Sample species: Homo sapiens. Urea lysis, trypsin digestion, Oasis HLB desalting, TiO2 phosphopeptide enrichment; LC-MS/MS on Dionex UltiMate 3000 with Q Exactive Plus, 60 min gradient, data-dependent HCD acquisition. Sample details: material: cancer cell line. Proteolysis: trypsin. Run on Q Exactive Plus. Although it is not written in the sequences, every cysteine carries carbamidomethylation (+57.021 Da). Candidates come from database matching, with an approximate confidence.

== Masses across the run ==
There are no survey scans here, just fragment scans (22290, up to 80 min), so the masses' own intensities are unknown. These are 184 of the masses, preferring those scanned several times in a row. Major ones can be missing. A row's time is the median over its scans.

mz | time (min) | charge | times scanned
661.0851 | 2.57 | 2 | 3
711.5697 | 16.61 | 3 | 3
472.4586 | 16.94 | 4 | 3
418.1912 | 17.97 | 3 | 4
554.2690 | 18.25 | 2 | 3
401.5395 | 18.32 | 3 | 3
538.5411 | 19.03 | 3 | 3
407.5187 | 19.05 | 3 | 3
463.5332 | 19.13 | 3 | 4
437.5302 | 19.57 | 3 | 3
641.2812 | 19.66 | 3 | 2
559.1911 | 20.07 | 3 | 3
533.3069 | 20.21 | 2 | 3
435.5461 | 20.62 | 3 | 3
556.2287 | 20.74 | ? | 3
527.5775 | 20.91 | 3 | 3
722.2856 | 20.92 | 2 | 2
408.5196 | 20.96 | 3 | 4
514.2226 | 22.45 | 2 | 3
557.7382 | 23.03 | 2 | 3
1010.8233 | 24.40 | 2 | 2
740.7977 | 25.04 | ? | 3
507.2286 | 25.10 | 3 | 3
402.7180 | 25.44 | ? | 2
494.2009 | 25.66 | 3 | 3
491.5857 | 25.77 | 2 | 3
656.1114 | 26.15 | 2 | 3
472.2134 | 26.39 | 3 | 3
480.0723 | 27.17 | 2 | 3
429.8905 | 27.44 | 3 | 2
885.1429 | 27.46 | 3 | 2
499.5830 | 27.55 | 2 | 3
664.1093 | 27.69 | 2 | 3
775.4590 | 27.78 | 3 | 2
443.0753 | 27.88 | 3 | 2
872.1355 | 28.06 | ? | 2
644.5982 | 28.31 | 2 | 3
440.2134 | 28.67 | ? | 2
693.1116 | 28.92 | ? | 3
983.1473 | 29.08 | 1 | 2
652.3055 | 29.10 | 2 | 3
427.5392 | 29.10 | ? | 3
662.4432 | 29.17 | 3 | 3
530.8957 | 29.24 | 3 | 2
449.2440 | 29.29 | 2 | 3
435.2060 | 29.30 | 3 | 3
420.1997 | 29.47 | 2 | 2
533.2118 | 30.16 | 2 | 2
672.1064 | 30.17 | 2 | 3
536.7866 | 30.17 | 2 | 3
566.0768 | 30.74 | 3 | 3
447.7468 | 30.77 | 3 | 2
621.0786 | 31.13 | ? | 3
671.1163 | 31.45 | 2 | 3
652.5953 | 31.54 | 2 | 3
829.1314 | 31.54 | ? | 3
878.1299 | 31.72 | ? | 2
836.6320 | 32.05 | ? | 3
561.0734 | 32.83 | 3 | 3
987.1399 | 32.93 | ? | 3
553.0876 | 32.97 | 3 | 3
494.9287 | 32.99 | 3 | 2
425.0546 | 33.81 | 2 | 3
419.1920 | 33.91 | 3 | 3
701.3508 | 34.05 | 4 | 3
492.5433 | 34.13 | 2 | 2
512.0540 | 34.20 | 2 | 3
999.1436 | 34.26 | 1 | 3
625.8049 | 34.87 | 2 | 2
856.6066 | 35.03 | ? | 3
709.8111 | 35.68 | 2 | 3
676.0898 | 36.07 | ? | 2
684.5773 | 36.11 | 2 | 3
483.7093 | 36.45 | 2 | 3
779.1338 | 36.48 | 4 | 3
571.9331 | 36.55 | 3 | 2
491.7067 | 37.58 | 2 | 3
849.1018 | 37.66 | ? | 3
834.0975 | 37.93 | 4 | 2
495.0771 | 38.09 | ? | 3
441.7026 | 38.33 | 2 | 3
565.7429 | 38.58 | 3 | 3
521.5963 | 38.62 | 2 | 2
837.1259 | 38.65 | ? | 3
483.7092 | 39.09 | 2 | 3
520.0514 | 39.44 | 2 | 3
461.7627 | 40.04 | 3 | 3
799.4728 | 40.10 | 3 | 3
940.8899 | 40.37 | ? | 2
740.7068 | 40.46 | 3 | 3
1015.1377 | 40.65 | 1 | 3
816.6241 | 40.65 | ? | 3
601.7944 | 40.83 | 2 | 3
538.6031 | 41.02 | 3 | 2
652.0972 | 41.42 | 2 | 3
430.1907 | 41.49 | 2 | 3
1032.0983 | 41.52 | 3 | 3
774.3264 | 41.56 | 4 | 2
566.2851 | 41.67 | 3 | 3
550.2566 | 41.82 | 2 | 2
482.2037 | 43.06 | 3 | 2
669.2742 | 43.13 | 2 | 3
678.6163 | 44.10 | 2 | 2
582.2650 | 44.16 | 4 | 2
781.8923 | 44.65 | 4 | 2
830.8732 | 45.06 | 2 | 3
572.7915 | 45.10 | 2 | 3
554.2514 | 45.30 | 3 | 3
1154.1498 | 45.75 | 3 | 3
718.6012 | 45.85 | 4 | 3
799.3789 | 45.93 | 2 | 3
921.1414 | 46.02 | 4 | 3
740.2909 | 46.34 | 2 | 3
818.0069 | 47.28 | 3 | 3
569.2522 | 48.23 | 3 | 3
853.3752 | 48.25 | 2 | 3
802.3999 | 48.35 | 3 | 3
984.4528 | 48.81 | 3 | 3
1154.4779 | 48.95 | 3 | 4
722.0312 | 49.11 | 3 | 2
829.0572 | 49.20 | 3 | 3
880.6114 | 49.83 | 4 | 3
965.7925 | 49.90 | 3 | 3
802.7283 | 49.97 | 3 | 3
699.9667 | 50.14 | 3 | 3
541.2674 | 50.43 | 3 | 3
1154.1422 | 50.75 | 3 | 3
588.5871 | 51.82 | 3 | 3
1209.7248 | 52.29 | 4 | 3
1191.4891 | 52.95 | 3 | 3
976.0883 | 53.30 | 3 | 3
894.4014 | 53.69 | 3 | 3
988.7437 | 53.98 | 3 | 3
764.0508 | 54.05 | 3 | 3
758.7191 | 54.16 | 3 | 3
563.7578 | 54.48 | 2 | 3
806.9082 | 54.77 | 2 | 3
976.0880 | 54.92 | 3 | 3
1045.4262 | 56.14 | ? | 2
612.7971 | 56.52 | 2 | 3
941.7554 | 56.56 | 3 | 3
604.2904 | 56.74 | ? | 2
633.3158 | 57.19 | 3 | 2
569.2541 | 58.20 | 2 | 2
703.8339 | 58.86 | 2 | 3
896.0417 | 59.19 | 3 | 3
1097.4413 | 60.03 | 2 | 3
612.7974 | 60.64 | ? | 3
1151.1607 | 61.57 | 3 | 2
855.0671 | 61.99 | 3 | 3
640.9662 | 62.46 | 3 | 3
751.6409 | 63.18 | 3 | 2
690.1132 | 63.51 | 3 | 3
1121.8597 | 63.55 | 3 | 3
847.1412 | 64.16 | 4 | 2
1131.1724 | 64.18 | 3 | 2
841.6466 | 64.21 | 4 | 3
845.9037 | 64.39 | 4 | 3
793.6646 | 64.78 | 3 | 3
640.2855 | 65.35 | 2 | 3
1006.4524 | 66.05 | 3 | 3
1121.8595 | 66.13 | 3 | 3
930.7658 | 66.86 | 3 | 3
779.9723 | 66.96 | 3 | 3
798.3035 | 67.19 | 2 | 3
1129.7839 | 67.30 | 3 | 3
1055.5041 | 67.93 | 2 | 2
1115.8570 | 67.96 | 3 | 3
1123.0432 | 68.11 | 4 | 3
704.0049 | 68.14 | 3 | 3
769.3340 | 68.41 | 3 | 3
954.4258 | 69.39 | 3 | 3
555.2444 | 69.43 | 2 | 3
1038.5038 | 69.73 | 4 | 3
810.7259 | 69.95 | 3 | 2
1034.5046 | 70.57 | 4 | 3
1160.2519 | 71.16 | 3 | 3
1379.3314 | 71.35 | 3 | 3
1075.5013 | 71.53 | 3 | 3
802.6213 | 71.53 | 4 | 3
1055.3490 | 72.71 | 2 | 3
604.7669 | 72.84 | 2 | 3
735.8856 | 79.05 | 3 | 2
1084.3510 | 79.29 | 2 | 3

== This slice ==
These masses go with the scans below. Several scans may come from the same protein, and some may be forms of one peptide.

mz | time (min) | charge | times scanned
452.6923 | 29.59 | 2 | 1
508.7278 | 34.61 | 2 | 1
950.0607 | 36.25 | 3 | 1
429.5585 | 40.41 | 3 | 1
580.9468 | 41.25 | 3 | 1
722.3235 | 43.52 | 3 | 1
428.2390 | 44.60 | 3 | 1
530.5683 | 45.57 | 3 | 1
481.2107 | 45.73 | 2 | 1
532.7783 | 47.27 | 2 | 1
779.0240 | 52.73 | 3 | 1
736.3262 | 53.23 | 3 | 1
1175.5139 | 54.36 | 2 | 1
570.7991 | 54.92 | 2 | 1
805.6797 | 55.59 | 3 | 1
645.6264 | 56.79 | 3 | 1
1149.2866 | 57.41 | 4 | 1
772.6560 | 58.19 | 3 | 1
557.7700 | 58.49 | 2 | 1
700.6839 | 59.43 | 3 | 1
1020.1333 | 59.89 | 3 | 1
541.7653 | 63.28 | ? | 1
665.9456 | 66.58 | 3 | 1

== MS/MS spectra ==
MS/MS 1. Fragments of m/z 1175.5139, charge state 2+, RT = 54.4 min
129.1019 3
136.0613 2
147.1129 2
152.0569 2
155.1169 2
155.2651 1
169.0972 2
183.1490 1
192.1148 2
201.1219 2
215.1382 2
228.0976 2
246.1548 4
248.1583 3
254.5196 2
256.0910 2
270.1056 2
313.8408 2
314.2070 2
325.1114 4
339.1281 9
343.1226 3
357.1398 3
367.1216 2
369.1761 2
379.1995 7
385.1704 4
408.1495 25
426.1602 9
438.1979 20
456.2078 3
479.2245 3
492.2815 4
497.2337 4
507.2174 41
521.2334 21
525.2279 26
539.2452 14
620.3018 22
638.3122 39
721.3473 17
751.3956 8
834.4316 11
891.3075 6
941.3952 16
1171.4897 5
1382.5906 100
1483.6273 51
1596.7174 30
Matches:
1. LSS[Phospho]DATVLTPNTESSCDLMTK, probability 60%
2. LSSDAT[Phospho]VLTPNTESSCDLMTK, probability 35%
3. LS[Phospho]SDATVLTPNTESSCDLMTK, probability 5%
The peaks do not settle the modification site.
Source protein: AP-1 complex-associated regulatory protein (AP1AR, Q63HQ0)
Fragment ions (first sequence): {"y1": 147.1129, "y2": 248.1583, "y3": 379.1995, "y4": 492.2815, "y8": 941.3952, "y10": 1171.4897, "y12": 1382.5906, "y13": 1483.6273, "y14": 1596.7174, "b2": 201.1219, "y1-H2O": 129.1019, "b4-H3PO4": 385.1704, "b5-H3PO4": 456.2078, "int LT": 215.1382, "int TVL": 314.2070}

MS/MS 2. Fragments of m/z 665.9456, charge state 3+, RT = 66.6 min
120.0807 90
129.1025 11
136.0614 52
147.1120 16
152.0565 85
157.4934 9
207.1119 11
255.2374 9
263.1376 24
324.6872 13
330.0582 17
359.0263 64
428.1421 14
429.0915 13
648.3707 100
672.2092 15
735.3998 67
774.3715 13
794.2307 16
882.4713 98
Matches:
1. DS[Phospho]NEEDSASVFSPSFGLK, probability 80%
Source protein: DNA topoisomerase 2-beta (TOP2B, Q02880), if the peptide is right
Fragment ions: {"y1": 147.1120, "y6": 648.3707, "y6^2+": 324.6872, "y7": 735.3998, "y8": 882.4713, "y1-H2O": 129.1025, "b4-H3PO4": 428.1421, "b6-H3PO4": 672.2092, "imm F": 120.0807}

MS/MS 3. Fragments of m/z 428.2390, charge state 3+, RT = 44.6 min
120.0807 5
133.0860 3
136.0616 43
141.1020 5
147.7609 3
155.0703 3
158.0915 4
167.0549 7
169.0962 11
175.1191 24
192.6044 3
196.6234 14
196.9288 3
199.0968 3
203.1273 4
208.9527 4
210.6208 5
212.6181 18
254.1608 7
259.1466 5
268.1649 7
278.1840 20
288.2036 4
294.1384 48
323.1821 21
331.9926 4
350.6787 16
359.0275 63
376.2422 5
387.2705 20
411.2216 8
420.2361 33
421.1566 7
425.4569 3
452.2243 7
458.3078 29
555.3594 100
Matches:
1. PRS[Phospho]PPLPAVIR, probability 99%
Source protein: ATPase MORC2 (MORC2, Q9Y6X9)
Fragment ions: {"y1": 175.1191, "y2": 288.2036, "y3": 387.2705, "y4": 458.3078, "y5": 555.3594, "y5^2+": 278.1840, "b2": 254.1608, "b3": 421.1566, "y1-NH3": 158.0915, "b3-H3PO4": 323.1821, "b4-H3PO4": 420.2361, "b4-H3PO4^2+": 210.6208, "b5-H3PO4^2+": 259.1466, "int PA-CO": 141.1020, "int PA": 169.0962, "int PAV": 268.1649}

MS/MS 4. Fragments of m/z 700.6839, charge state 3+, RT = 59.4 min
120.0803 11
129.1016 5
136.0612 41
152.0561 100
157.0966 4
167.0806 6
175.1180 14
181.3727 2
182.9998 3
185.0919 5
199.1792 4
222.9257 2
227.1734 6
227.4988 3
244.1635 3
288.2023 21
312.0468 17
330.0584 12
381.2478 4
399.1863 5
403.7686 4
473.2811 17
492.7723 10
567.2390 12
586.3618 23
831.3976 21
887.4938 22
Matches:
1. ILAT[Phospho]PPQEDAPSVDIANIR, probability 90%
Source protein: Transketolase (TKT, P29401)
Fragment ions: {"y1": 175.1180, "y2": 288.2023, "y4": 473.2811, "y5": 586.3618, "y8": 887.4938, "y9^2+": 492.7723, "b2": 227.1734, "b4-H3PO4": 381.2478, "a2": 199.1792, "int PSVD": 399.1863, "int PPQED": 567.2390}

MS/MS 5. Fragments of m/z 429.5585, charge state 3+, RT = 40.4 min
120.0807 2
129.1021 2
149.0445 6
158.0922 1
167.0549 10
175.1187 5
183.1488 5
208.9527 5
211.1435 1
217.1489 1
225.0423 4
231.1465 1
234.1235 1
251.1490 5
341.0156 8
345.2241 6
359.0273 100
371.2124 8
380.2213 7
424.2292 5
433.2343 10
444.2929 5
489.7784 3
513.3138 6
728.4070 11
Matches:
1. PLLHSQS[Phospho]VGLR, probability 75%
2. PLLHS[Phospho]QSVGLR, probability 20%
The peaks do not settle the modification site.
Source protein: Protein TANC2 (TANC2, Q9HCD6)
Fragment ions (first sequence): {"y1": 175.1187, "y3": 345.2241, "y4": 444.2929, "b2": 211.1435, "b4^2+": 231.1465, "y1-NH3": 158.0922, "y5-H3PO4": 513.3138, "y7-H3PO4": 728.4070, "y8-H3PO4^2+": 433.2343, "y9-H3PO4^2+": 489.7784, "a2": 183.1488}

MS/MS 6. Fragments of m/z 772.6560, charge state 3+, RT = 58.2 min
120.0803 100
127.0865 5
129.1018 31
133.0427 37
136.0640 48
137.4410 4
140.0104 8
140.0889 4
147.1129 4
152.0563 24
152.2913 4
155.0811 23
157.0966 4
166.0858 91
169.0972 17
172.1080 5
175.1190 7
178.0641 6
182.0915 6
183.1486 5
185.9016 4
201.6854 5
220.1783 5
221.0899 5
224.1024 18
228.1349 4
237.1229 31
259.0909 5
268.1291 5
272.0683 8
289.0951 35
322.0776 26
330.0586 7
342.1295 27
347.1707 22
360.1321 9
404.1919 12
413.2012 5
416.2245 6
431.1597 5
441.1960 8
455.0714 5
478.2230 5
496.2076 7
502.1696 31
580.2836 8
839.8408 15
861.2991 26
Matches:
1. GPS[Phospho]PTPEDVSMKEENLCQAF, probability 85%
Source protein: G2/mitotic-specific cyclin-B2 (CCNB2, O95067)
Fragment ions: {"y1": 166.0858, "y2": 237.1229, "b2": 155.0811, "b3": 322.0776, "b8": 861.2991, "b15^2+": 839.8408, "y3-H2O": 347.1707, "b3-H3PO4": 224.1024, "b5-H2O": 502.1696, "a2": 127.0865, "int NL": 228.1349, "int EE": 259.0909, "int CQ": 289.0951, "int PED": 342.1295, "int CQA": 360.1321, "int PEDV": 441.1960, "imm F": 120.0803, "imm C(cam)": 133.0427}

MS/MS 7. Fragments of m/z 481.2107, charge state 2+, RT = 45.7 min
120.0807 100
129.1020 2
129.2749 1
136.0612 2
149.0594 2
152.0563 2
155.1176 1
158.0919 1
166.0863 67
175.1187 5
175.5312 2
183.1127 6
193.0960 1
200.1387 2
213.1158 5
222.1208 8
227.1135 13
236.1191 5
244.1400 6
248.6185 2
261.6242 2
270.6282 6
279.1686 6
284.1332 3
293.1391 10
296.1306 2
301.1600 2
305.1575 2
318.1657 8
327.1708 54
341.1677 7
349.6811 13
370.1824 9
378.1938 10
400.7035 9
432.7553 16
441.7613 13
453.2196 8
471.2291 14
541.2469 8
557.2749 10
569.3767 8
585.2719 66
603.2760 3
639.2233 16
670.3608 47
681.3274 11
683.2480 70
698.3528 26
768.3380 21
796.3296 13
Matches:
1. SRGS[Phospho]TNLF, probability 90%
2. SRGST[Phospho]NLF, probability 10%
The peaks do not settle the modification site.
Source protein: MAP/microtubule affinity-regulating kinase 3 (MARK3, P27448)
Fragment ions (first sequence): {"y1": 166.0863, "y2": 279.1686, "b2": 244.1400, "b3": 301.1600, "b6": 683.2480, "b7": 796.3296, "b2-NH3": 227.1135, "b3-NH3": 284.1332, "b4-H3PO4": 370.1824, "b5-H3PO4": 471.2291, "b5-H3PO4^2+": 236.1191, "b6-H3PO4": 585.2719, "b6-H3PO4^2+": 293.1391, "b7-H3PO4": 698.3528, "b7-H3PO4^2+": 349.6811, "a7": 768.3380, "imm F": 120.0807}

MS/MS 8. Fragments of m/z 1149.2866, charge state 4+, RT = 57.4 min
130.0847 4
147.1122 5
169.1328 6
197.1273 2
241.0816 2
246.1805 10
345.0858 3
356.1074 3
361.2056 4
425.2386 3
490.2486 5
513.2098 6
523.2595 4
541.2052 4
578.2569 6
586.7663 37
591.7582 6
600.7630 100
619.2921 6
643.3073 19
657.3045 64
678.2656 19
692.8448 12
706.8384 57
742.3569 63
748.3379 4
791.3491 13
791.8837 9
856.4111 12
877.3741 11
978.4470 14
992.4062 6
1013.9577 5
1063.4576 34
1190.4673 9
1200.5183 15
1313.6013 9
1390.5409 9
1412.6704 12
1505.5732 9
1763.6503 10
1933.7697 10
Matches: none found

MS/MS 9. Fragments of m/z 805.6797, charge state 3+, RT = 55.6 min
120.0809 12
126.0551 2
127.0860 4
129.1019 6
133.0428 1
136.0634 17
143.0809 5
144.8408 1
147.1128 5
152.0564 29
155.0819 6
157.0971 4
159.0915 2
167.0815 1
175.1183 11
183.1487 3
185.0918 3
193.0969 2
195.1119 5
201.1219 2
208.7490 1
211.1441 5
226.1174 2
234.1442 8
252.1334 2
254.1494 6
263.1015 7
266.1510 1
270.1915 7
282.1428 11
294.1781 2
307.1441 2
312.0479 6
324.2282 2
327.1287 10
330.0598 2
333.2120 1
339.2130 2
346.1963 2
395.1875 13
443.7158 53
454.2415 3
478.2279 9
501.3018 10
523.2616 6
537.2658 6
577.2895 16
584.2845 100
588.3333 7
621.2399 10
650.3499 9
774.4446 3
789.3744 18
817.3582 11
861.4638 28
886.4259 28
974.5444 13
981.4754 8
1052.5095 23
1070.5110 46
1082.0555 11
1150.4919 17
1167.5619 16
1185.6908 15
Matches:
1. RLS[Phospho]DS[Phospho]PVFDAPPSPPDSLSDR, probability 99%
Source protein: mRNA decay activator protein ZFP36L2 (ZFP36L2, P47974)
Fragment ions: {"y1": 175.1183, "y5": 577.2895, "y7": 789.3744, "y7^2+": 395.1875, "y8": 886.4259, "y8^2+": 443.7158, "y10": 1070.5110, "y11": 1167.5619, "y11^2+": 584.2845, "b2": 270.1915, "y9-H2O^2+": 478.2279, "y10-H2O": 1052.5095, "b2-NH3^2+": 127.0860, "b3-H3PO4": 339.2130, "b4-H3PO4": 454.2415, "b5-H3PO4": 621.2399, "b7-H3PO4": 817.3582, "b10-H3PO4": 1150.4919, "int PS-CO": 157.0971, "int PS-H2O": 167.0815, "int PS": 185.0918, "int PP": 195.1119, "int SL": 201.1219, "int FD": 263.1015, "int APP": 266.1510, "int PPS": 282.1428, "imm F": 120.0809}

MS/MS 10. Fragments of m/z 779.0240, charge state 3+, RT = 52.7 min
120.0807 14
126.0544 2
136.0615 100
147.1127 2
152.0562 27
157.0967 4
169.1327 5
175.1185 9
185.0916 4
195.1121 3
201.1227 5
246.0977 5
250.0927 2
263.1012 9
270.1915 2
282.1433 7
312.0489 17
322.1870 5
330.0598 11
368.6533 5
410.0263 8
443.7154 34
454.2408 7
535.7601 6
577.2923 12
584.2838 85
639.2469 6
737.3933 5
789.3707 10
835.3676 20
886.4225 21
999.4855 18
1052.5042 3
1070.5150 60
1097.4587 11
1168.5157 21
Relative to scan 9, this peptide measures about 79.97 Da lighter. The peaks in common include scan 9's b2, y1, y5, y7, y8, y8^2+, y10 and y11^2+.
Matches:
1. RLS[Phospho]DSPVFDAPPSPPDSLSDR, probability 65%
2. RLSDS[Phospho]PVFDAPPSPPDSLSDR, probability 35%
The peaks do not settle the modification site.
Source protein: mRNA decay activator protein ZFP36L2 (ZFP36L2, P47974)
Fragment ions (first sequence): {"y1": 175.1185, "y5": 577.2923, "y7": 789.3707, "y8": 886.4225, "y8^2+": 443.7154, "y10": 1070.5150, "y10^2+": 535.7601, "y11^2+": 584.2838, "b2": 270.1915, "b5": 639.2469, "b6^2+": 368.6533, "b7": 835.3676, "b9": 1097.4587, "y10-H2O": 1052.5042, "b4-H3PO4": 454.2408, "b7-H3PO4": 737.3933, "b9-H3PO4": 999.4855, "int SP-CO": 157.0967, "int SP": 185.0916, "int PP": 195.1121, "int SL": 201.1227, "int FD": 263.1012, "int PPS": 282.1433, "imm F": 120.0807}

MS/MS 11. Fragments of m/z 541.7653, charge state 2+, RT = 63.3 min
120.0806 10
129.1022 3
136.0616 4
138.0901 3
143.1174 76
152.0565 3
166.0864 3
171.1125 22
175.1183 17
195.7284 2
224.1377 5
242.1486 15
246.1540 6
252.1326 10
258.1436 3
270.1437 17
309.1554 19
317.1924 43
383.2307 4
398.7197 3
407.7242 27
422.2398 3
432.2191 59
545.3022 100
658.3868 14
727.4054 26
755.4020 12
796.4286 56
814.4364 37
Matches:
1. GLSS[Phospho]ILDAAR, probability 99%
Source protein: Rho guanine nucleotide exchange factor 1 (ARHGEF1, Q92888)
Fragment ions: {"y1": 175.1183, "y2": 246.1540, "y3": 317.1924, "y4": 432.2191, "y5": 545.3022, "y6": 658.3868, "b2": 171.1125, "b3": 258.1436, "y7-H3PO4": 727.4054, "y8-H3PO4": 814.4364, "y8-H3PO4^2+": 407.7242, "a2": 143.1174}

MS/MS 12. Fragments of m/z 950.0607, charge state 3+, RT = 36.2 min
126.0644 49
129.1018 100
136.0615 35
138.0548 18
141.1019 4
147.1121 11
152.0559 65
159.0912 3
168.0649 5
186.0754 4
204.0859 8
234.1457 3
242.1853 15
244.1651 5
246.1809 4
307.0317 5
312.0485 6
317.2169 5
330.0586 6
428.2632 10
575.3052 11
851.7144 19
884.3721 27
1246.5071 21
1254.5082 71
Matches:
1. IKWDEQTSNTKGDDDEES[Phospho]DEEAVK, probability 45%
2. IKWDEQTS[Phospho]NTKGDDDEESDEEAVK, probability 20%
3. IKWDEQTSNT[Phospho]KGDDDEESDEEAVK, probability 15%
4. IKWDEQT[Phospho]SNTKGDDDEESDEEAVK, probability 10%
The peaks do not settle the modification site.
Source protein: U4/U6 small nuclear ribonucleoprotein Prp3 (PRPF3, O43395)
Fragment ions (first sequence): {"y1": 147.1121, "y2": 246.1809, "y3": 317.2169, "y5": 575.3052, "b2": 242.1853, "b3": 428.2632, "y1-H2O": 129.1018, "imm W": 159.0912}

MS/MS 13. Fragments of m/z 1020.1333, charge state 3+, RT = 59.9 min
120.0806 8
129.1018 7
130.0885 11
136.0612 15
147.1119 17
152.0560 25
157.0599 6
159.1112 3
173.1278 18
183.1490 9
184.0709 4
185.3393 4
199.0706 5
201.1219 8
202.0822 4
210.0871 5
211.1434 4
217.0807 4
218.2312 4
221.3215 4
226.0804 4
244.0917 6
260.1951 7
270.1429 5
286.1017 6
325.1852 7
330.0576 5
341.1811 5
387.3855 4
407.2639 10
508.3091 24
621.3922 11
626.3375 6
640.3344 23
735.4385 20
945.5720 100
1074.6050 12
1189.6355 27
Matches:
1. ASS[Phospho]ISLDHNSVSSSSENSDEPLNLTFIK, probability 15%
2. AS[Phospho]SISLDHNSVSSSSENSDEPLNLTFIK, probability 10%
3. ASSISLDHNS[Phospho]VSSSSENSDEPLNLTFIK, probability 10%
4. ASSISLDHNSVS[Phospho]SSSENSDEPLNLTFIK, probability 10%
The peaks do not settle the modification site.
Source protein: Zinc finger E-box-binding homeobox 2 (ZEB2, O60315), if the peptide is right
Fragment ions (first sequence): {"y1": 147.1119, "y2": 260.1951, "y3": 407.2639, "y4": 508.3091, "y5": 621.3922, "y6": 735.4385, "y8": 945.5720, "y9": 1074.6050, "y10": 1189.6355, "y1-H2O": 129.1018, "b4-H3PO4": 341.1811, "int IS-CO": 173.1278, "int PL-CO": 183.1490, "int NS-H2O": 184.0709, "int SE-H2O": 199.0706, "int IS": 201.1219, "int NS": 202.0822, "int PL": 211.1434, "int SE": 217.0807, "int EN-H2O": 226.0804, "int EN": 244.0917, "int PLN": 325.1852, "imm F": 120.0806}

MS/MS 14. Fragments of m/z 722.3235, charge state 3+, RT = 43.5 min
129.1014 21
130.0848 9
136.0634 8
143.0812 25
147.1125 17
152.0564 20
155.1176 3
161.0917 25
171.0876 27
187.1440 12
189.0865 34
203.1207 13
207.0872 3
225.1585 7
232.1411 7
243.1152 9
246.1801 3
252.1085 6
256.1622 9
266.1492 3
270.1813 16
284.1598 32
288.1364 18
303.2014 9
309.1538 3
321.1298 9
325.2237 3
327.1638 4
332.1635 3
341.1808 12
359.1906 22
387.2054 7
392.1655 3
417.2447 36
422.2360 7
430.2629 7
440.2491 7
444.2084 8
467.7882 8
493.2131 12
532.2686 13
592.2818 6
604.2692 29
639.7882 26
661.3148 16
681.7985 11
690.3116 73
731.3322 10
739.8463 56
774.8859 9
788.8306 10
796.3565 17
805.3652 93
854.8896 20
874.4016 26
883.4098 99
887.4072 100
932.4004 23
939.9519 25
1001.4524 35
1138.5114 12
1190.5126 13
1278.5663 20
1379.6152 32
Matches:
1. STIGVMVTAS[Phospho]HNPEEDNGVK, probability 70%
2. STIGVMVT[Phospho]ASHNPEEDNGVK, probability 25%
The peaks do not settle the modification site.
Source protein: Phosphoacetylglucosamine mutase (PGM3, O95394)
Fragment ions (first sequence): {"y1": 147.1125, "y2": 246.1801, "y3": 303.2014, "y4": 417.2447, "y5": 532.2686, "y6": 661.3148, "y8": 887.4072, "y8^2+": 444.2084, "y9": 1001.4524, "y10": 1138.5114, "y14^2+": 788.8306, "y17^2+": 932.4004, "b2": 189.0865, "b4": 359.1906, "y1-H2O": 129.1014, "y1-NH3": 130.0848, "y11-H3PO4^2+": 604.2692, "y13-H3PO4": 1379.6152, "y13-H3PO4^2+": 690.3116, "y14-H3PO4^2+": 739.8463, "y15-H3PO4^2+": 805.3652, "y17-H3PO4^2+": 883.4098, "y18-H3PO4^2+": 939.9519, "b3-H2O": 284.1598, "b4-H2O": 341.1808, "b5-H2O": 440.2491, "a2": 161.0917, "int HN": 252.1085, "int IGV": 270.1813, "int GVM": 288.1364, "int MVT": 332.1635, "int GVMV": 387.2054}

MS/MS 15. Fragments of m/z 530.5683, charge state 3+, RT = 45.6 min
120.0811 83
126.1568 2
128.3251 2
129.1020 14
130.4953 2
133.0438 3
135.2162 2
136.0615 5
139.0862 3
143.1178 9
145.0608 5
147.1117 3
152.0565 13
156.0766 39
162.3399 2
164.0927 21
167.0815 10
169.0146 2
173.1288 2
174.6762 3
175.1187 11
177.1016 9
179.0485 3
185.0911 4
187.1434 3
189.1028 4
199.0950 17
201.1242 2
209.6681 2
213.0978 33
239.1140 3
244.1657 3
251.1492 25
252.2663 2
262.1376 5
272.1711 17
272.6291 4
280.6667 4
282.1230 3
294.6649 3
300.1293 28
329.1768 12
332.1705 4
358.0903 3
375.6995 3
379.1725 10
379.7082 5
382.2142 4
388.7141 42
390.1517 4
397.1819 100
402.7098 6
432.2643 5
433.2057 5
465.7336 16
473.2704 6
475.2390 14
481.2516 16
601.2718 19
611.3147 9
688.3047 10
Matches:
1. LHHSLS[Phospho]FSGFPSGH, probability 95%
Source protein: mRNA decay activator protein ZFP36L2 (ZFP36L2, P47974)
Fragment ions: {"y1": 156.0766, "y2": 213.0978, "y3": 300.1293, "y4": 397.1819, "y4^2+": 199.0950, "y5^2+": 272.6291, "y6": 601.2718, "y7": 688.3047, "b2": 251.1492, "b4": 475.2390, "b5^2+": 294.6649, "y4-H2O": 379.1725, "b6-H3PO4^2+": 329.1768, "b7-H3PO4^2+": 402.7098, "int SG": 145.0608, "int PS-H2O": 167.0815, "int SL-CO": 173.1288, "int PS": 185.0911, "int SL": 201.1242, "imm F": 120.0811}

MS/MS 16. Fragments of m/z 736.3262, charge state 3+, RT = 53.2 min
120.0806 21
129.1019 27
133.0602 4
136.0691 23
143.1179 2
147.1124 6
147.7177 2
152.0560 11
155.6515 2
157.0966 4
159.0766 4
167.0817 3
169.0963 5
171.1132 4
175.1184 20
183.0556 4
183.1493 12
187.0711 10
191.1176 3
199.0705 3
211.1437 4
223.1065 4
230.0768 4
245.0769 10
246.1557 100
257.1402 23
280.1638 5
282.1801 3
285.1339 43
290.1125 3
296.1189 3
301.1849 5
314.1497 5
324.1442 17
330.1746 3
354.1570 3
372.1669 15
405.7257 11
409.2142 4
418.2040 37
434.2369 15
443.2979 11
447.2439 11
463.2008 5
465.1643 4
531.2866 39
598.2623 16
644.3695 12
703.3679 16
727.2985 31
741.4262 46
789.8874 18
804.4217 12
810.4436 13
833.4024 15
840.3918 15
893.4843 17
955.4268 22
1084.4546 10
Matches:
1. HFSPEELDENTS[Phospho]PLLGDAR, probability 99%
Source protein: Transforming acidic coiled-coil-containing protein 1 (TACC1, O75410)
Fragment ions: {"y1": 175.1184, "y2": 246.1557, "y4": 418.2040, "y5": 531.2866, "y6": 644.3695, "y7": 741.4262, "b2": 285.1339, "b3": 372.1669, "b5": 598.2623, "b6": 727.2985, "b7": 840.3918, "b8": 955.4268, "b9": 1084.4546, "y8-H3PO4": 810.4436, "y8-H3PO4^2+": 405.7257, "b3-H2O": 354.1570, "a2": 257.1402, "int LG-CO": 143.1179, "int DA-CO": 159.0766, "int LG": 171.1132, "int PL-CO": 183.1493, "int DA": 187.0711, "int PL": 211.1437, "int DE": 245.0769, "imm F": 120.0806}

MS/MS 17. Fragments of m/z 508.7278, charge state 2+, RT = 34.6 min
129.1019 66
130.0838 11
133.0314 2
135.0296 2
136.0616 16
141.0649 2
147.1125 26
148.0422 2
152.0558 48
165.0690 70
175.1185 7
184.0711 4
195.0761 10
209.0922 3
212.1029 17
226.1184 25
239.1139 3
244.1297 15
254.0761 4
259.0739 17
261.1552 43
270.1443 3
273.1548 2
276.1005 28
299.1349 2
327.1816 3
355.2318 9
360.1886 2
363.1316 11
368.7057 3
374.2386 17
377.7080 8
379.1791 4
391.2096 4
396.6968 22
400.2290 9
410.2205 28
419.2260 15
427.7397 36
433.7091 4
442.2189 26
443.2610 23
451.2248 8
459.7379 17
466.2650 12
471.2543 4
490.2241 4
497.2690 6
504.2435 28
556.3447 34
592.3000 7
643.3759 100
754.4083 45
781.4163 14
Matches:
1. M[Oxidation]QSLS[Phospho]LNK, probability 98%
Source protein: 28 kDa heat- and acid-stable phosphoprotein (PDAP1, Q13442)
Fragment ions: {"y1": 147.1125, "y2": 261.1552, "y3": 374.2386, "b2": 276.1005, "b3": 363.1316, "y1-H2O": 129.1019, "y1-NH3": 130.0838, "y2-NH3": 244.1297, "y4-H3PO4": 443.2610, "y5-H3PO4": 556.3447, "y6-H3PO4": 643.3759, "b2-CH4SO": 212.1029, "b2-NH3": 259.0739, "b3-CH4SO": 299.1349, "parent-H3PO4^2+": 459.7379}

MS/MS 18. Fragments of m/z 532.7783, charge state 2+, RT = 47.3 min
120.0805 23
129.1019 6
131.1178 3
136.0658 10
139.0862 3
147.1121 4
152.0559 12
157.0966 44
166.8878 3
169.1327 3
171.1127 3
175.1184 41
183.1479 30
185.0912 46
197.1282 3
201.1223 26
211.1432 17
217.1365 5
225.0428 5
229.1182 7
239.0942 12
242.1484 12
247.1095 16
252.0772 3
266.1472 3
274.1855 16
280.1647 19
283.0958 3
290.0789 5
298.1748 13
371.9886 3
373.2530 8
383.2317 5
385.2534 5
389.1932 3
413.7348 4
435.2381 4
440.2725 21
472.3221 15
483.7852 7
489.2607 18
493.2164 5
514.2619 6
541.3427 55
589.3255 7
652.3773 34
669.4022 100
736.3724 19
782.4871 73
Matches:
1. SPLQS[Phospho]VVVR, probability 99%
Source protein: Thyroid hormone receptor-associated protein 3 (THRAP3, Q9Y2W1)
Fragment ions: {"y1": 175.1184, "y2": 274.1855, "y3": 373.2530, "y4": 472.3221, "y8^2+": 489.2607, "b2": 185.0912, "b3": 298.1748, "y5-H3PO4": 541.3427, "y6-H3PO4": 669.4022, "y7-H3PO4": 782.4871, "y8-H3PO4^2+": 440.2725, "b3-H2O": 280.1647, "a2": 157.0966, "parent-H3PO4^2+": 483.7852, "int PL-CO": 183.1479, "int PL": 211.1432, "int LQ": 242.1484}

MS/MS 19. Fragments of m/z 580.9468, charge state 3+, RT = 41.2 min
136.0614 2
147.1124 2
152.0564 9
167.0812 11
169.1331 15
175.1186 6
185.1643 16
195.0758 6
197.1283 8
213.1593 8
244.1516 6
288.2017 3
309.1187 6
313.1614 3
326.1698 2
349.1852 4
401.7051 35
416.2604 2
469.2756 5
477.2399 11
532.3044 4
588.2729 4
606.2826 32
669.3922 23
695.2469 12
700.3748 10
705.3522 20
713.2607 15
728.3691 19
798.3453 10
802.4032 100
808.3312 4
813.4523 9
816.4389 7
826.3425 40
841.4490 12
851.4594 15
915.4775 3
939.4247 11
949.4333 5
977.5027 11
Matches:
1. RSS[Phospho]GTSGLLPVEQSSR, probability 35%
2. RS[Phospho]SGTSGLLPVEQSSR, probability 35%
3. RSSGT[Phospho]SGLLPVEQSSR, probability 20%
4. RSSGTS[Phospho]GLLPVEQSSR, probability 5%
The peaks do not settle the modification site.
Source protein: cGMP-inhibited 3',5'-cyclic phosphodiesterase 3B (PDE3B, Q13370)
Fragment ions (first sequence): {"y1": 175.1186, "y3": 349.1852, "y4": 477.2399, "y5": 606.2826, "y6": 705.3522, "y7": 802.4032, "y7^2+": 401.7051, "b7": 713.2607, "b8": 826.3425, "b9": 939.4247, "y5-H2O": 588.2729, "b3-H3PO4": 313.1614, "b7-H2O": 695.2469, "b8-H3PO4": 728.3691, "b8-H2O": 808.3312, "b9-H3PO4": 841.4490, "a8": 798.3453, "int PV-CO": 169.1331, "int PV": 197.1283, "int PVE": 326.1698}

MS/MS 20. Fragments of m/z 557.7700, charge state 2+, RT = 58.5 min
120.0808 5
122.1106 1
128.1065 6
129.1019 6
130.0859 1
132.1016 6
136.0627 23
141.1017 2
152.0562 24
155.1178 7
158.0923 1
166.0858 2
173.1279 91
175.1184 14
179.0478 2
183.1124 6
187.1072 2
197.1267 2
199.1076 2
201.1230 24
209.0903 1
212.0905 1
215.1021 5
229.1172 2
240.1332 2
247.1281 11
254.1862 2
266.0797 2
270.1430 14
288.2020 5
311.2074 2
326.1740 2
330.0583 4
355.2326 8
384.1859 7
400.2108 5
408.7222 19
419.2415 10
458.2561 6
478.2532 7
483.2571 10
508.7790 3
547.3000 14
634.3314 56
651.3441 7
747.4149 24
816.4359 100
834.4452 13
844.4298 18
Matches:
1. TVS[Phospho]LSQMLR, probability 99%
Source protein: Protein NOXP20 (FAM114A1, Q8IWE2)
Fragment ions: {"y1": 175.1184, "y2": 288.2020, "y3": 419.2415, "y4": 547.3000, "y5": 634.3314, "y6": 747.4149, "b2": 201.1230, "y1-NH3": 158.0923, "y7-H3PO4": 816.4359, "y7-H3PO4^2+": 408.7222, "y8-H3PO4^2+": 458.2561, "b2-H2O": 183.1124, "b3-H3PO4": 270.1430, "a2": 173.1279, "parent-H3PO4^2+": 508.7790}

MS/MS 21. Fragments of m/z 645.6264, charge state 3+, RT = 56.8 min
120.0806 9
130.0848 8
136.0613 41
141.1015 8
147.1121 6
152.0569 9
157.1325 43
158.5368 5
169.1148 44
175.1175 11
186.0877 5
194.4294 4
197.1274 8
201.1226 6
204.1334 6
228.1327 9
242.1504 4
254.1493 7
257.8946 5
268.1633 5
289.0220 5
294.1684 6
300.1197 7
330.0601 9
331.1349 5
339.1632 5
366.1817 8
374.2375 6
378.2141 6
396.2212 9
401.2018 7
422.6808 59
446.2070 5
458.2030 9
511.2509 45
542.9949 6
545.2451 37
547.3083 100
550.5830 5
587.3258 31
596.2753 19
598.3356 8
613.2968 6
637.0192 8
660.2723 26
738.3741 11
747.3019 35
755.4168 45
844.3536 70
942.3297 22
Matches: none found

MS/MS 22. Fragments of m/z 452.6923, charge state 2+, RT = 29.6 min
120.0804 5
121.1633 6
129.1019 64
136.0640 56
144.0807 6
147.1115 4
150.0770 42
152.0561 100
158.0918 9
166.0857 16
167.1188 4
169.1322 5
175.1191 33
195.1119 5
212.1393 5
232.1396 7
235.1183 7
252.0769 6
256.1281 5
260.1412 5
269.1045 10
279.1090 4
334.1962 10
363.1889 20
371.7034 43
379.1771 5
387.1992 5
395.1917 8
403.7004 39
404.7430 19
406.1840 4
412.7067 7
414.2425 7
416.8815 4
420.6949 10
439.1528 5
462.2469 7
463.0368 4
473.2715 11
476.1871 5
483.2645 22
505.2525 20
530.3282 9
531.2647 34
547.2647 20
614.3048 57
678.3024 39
Matches:
1. KMS[Phospho]VM[Oxidation]GR, probability 98%
Source protein: Pogo transposable element with ZNF domain (POGZ, Q7Z3K3)
Fragment ions: {"y1": 175.1191, "y2": 232.1396, "y3": 379.1771, "b2": 260.1412, "y1-NH3": 158.0918, "y4-CH4SO": 414.2425, "y5-H3PO4": 547.2647, "y6-H3PO4": 678.3024, "parent-H3PO4^2+": 403.7004, "parent-CH4SO^2+": 420.6949}

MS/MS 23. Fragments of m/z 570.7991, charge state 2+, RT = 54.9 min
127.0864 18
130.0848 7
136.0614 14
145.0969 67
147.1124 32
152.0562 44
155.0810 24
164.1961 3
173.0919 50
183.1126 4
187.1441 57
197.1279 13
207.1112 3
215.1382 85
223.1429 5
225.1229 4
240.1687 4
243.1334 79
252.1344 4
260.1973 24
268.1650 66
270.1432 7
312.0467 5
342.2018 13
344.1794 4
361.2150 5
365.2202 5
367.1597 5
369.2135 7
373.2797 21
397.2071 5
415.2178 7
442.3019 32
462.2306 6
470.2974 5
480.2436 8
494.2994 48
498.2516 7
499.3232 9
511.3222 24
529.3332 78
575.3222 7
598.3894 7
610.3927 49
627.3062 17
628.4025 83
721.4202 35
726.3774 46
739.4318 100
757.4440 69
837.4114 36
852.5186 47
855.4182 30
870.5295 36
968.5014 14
Matches:
1. ATLEVSS[Phospho]IIK, probability 90%
2. ATLEVS[Phospho]SIIK, probability 10%
The peaks do not settle the modification site.
Source protein: ADP-ribosylation factor GTPase-activating protein 3 (ARFGAP3, Q9NP61)
Fragment ions (first sequence): {"y1": 147.1124, "y2": 260.1973, "y3": 373.2797, "y5": 627.3062, "y6": 726.3774, "y7": 855.4182, "y8": 968.5014, "b2": 173.0919, "b4": 415.2178, "y1-NH3": 130.0848, "y4-H3PO4": 442.3019, "y5-H3PO4": 529.3332, "y6-H3PO4": 628.4025, "y7-H3PO4": 757.4440, "y7-H2O": 837.4114, "y8-H3PO4": 870.5295, "b2-H2O": 155.0810, "b3-H2O": 268.1650, "b4-H2O": 397.2071, "a2": 145.0969, "int TL-CO": 187.1441, "int TL-H2O": 197.1279, "int TL": 215.1382, "int LE-H2O": 225.1229, "int LE": 243.1334, "int LEV": 342.2018, "int TLE": 344.1794}

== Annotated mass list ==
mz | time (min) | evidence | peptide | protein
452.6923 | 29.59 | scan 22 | KMS[Phospho]VM[Oxidation]GR | POGZ
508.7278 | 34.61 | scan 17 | M[Oxidation]QSLS[Phospho]LNK | PDAP1
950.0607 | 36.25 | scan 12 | IKWDEQTSNTKGDDDEES[Phospho]DEEAVK (site uncertain) | PRPF3
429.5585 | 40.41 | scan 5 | PLLHSQS[Phospho]VGLR (site uncertain) | TANC2
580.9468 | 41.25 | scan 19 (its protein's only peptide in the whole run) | RSS[Phospho]GTSGLLPVEQSSR (site uncertain) | PDE3B (rests on one peptide)
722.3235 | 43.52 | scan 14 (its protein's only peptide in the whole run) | STIGVMVTAS[Phospho]HNPEEDNGVK (site uncertain) | PGM3 (rests on one peptide)
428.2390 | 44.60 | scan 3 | PRS[Phospho]PPLPAVIR | MORC2
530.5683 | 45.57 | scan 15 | LHHSLS[Phospho]FSGFPSGH | ZFP36L2
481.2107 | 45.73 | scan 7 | SRGS[Phospho]TNLF (site uncertain) | MARK3
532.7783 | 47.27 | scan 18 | SPLQS[Phospho]VVVR | THRAP3
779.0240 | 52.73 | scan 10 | RLS[Phospho]DSPVFDAPPSPPDSLSDR (site uncertain) | ZFP36L2
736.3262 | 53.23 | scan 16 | HFSPEELDENTS[Phospho]PLLGDAR | TACC1
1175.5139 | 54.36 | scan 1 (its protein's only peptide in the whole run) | LSS[Phospho]DATVLTPNTESSCDLMTK (site uncertain) | AP1AR (rests on one peptide)
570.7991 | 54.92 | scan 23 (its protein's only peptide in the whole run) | ATLEVSS[Phospho]IIK (site uncertain) | ARFGAP3 (rests on one peptide)
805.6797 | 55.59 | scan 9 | RLS[Phospho]DS[Phospho]PVFDAPPSPPDSLSDR | ZFP36L2
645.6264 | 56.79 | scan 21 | not assigned | -
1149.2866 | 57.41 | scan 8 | not assigned | -
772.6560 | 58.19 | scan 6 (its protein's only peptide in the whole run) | GPS[Phospho]PTPEDVSMKEENLCQAF | CCNB2 (rests on one peptide)
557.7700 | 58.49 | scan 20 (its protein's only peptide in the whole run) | TVS[Phospho]LSQMLR | FAM114A1 (rests on one peptide)
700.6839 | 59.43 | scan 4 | ILAT[Phospho]PPQEDAPSVDIANIR | TKT
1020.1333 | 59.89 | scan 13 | ASS[Phospho]ISLDHNSVSSSSENSDEPLNLTFIK (only a guess) | ZEB2, if the peptide is right
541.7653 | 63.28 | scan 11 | GLSS[Phospho]ILDAAR | ARHGEF1
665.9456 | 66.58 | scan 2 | DS[Phospho]NEEDSASVFSPSFGLK (uncertain) | TOP2B, if the peptide is right

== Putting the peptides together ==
- Scans 9, 10 and 15: 2 peptides of mRNA decay activator protein ZFP36L2 (ZFP36L2, P47974). These scans cover residues 254-267 and 436-456 of its 494 residues.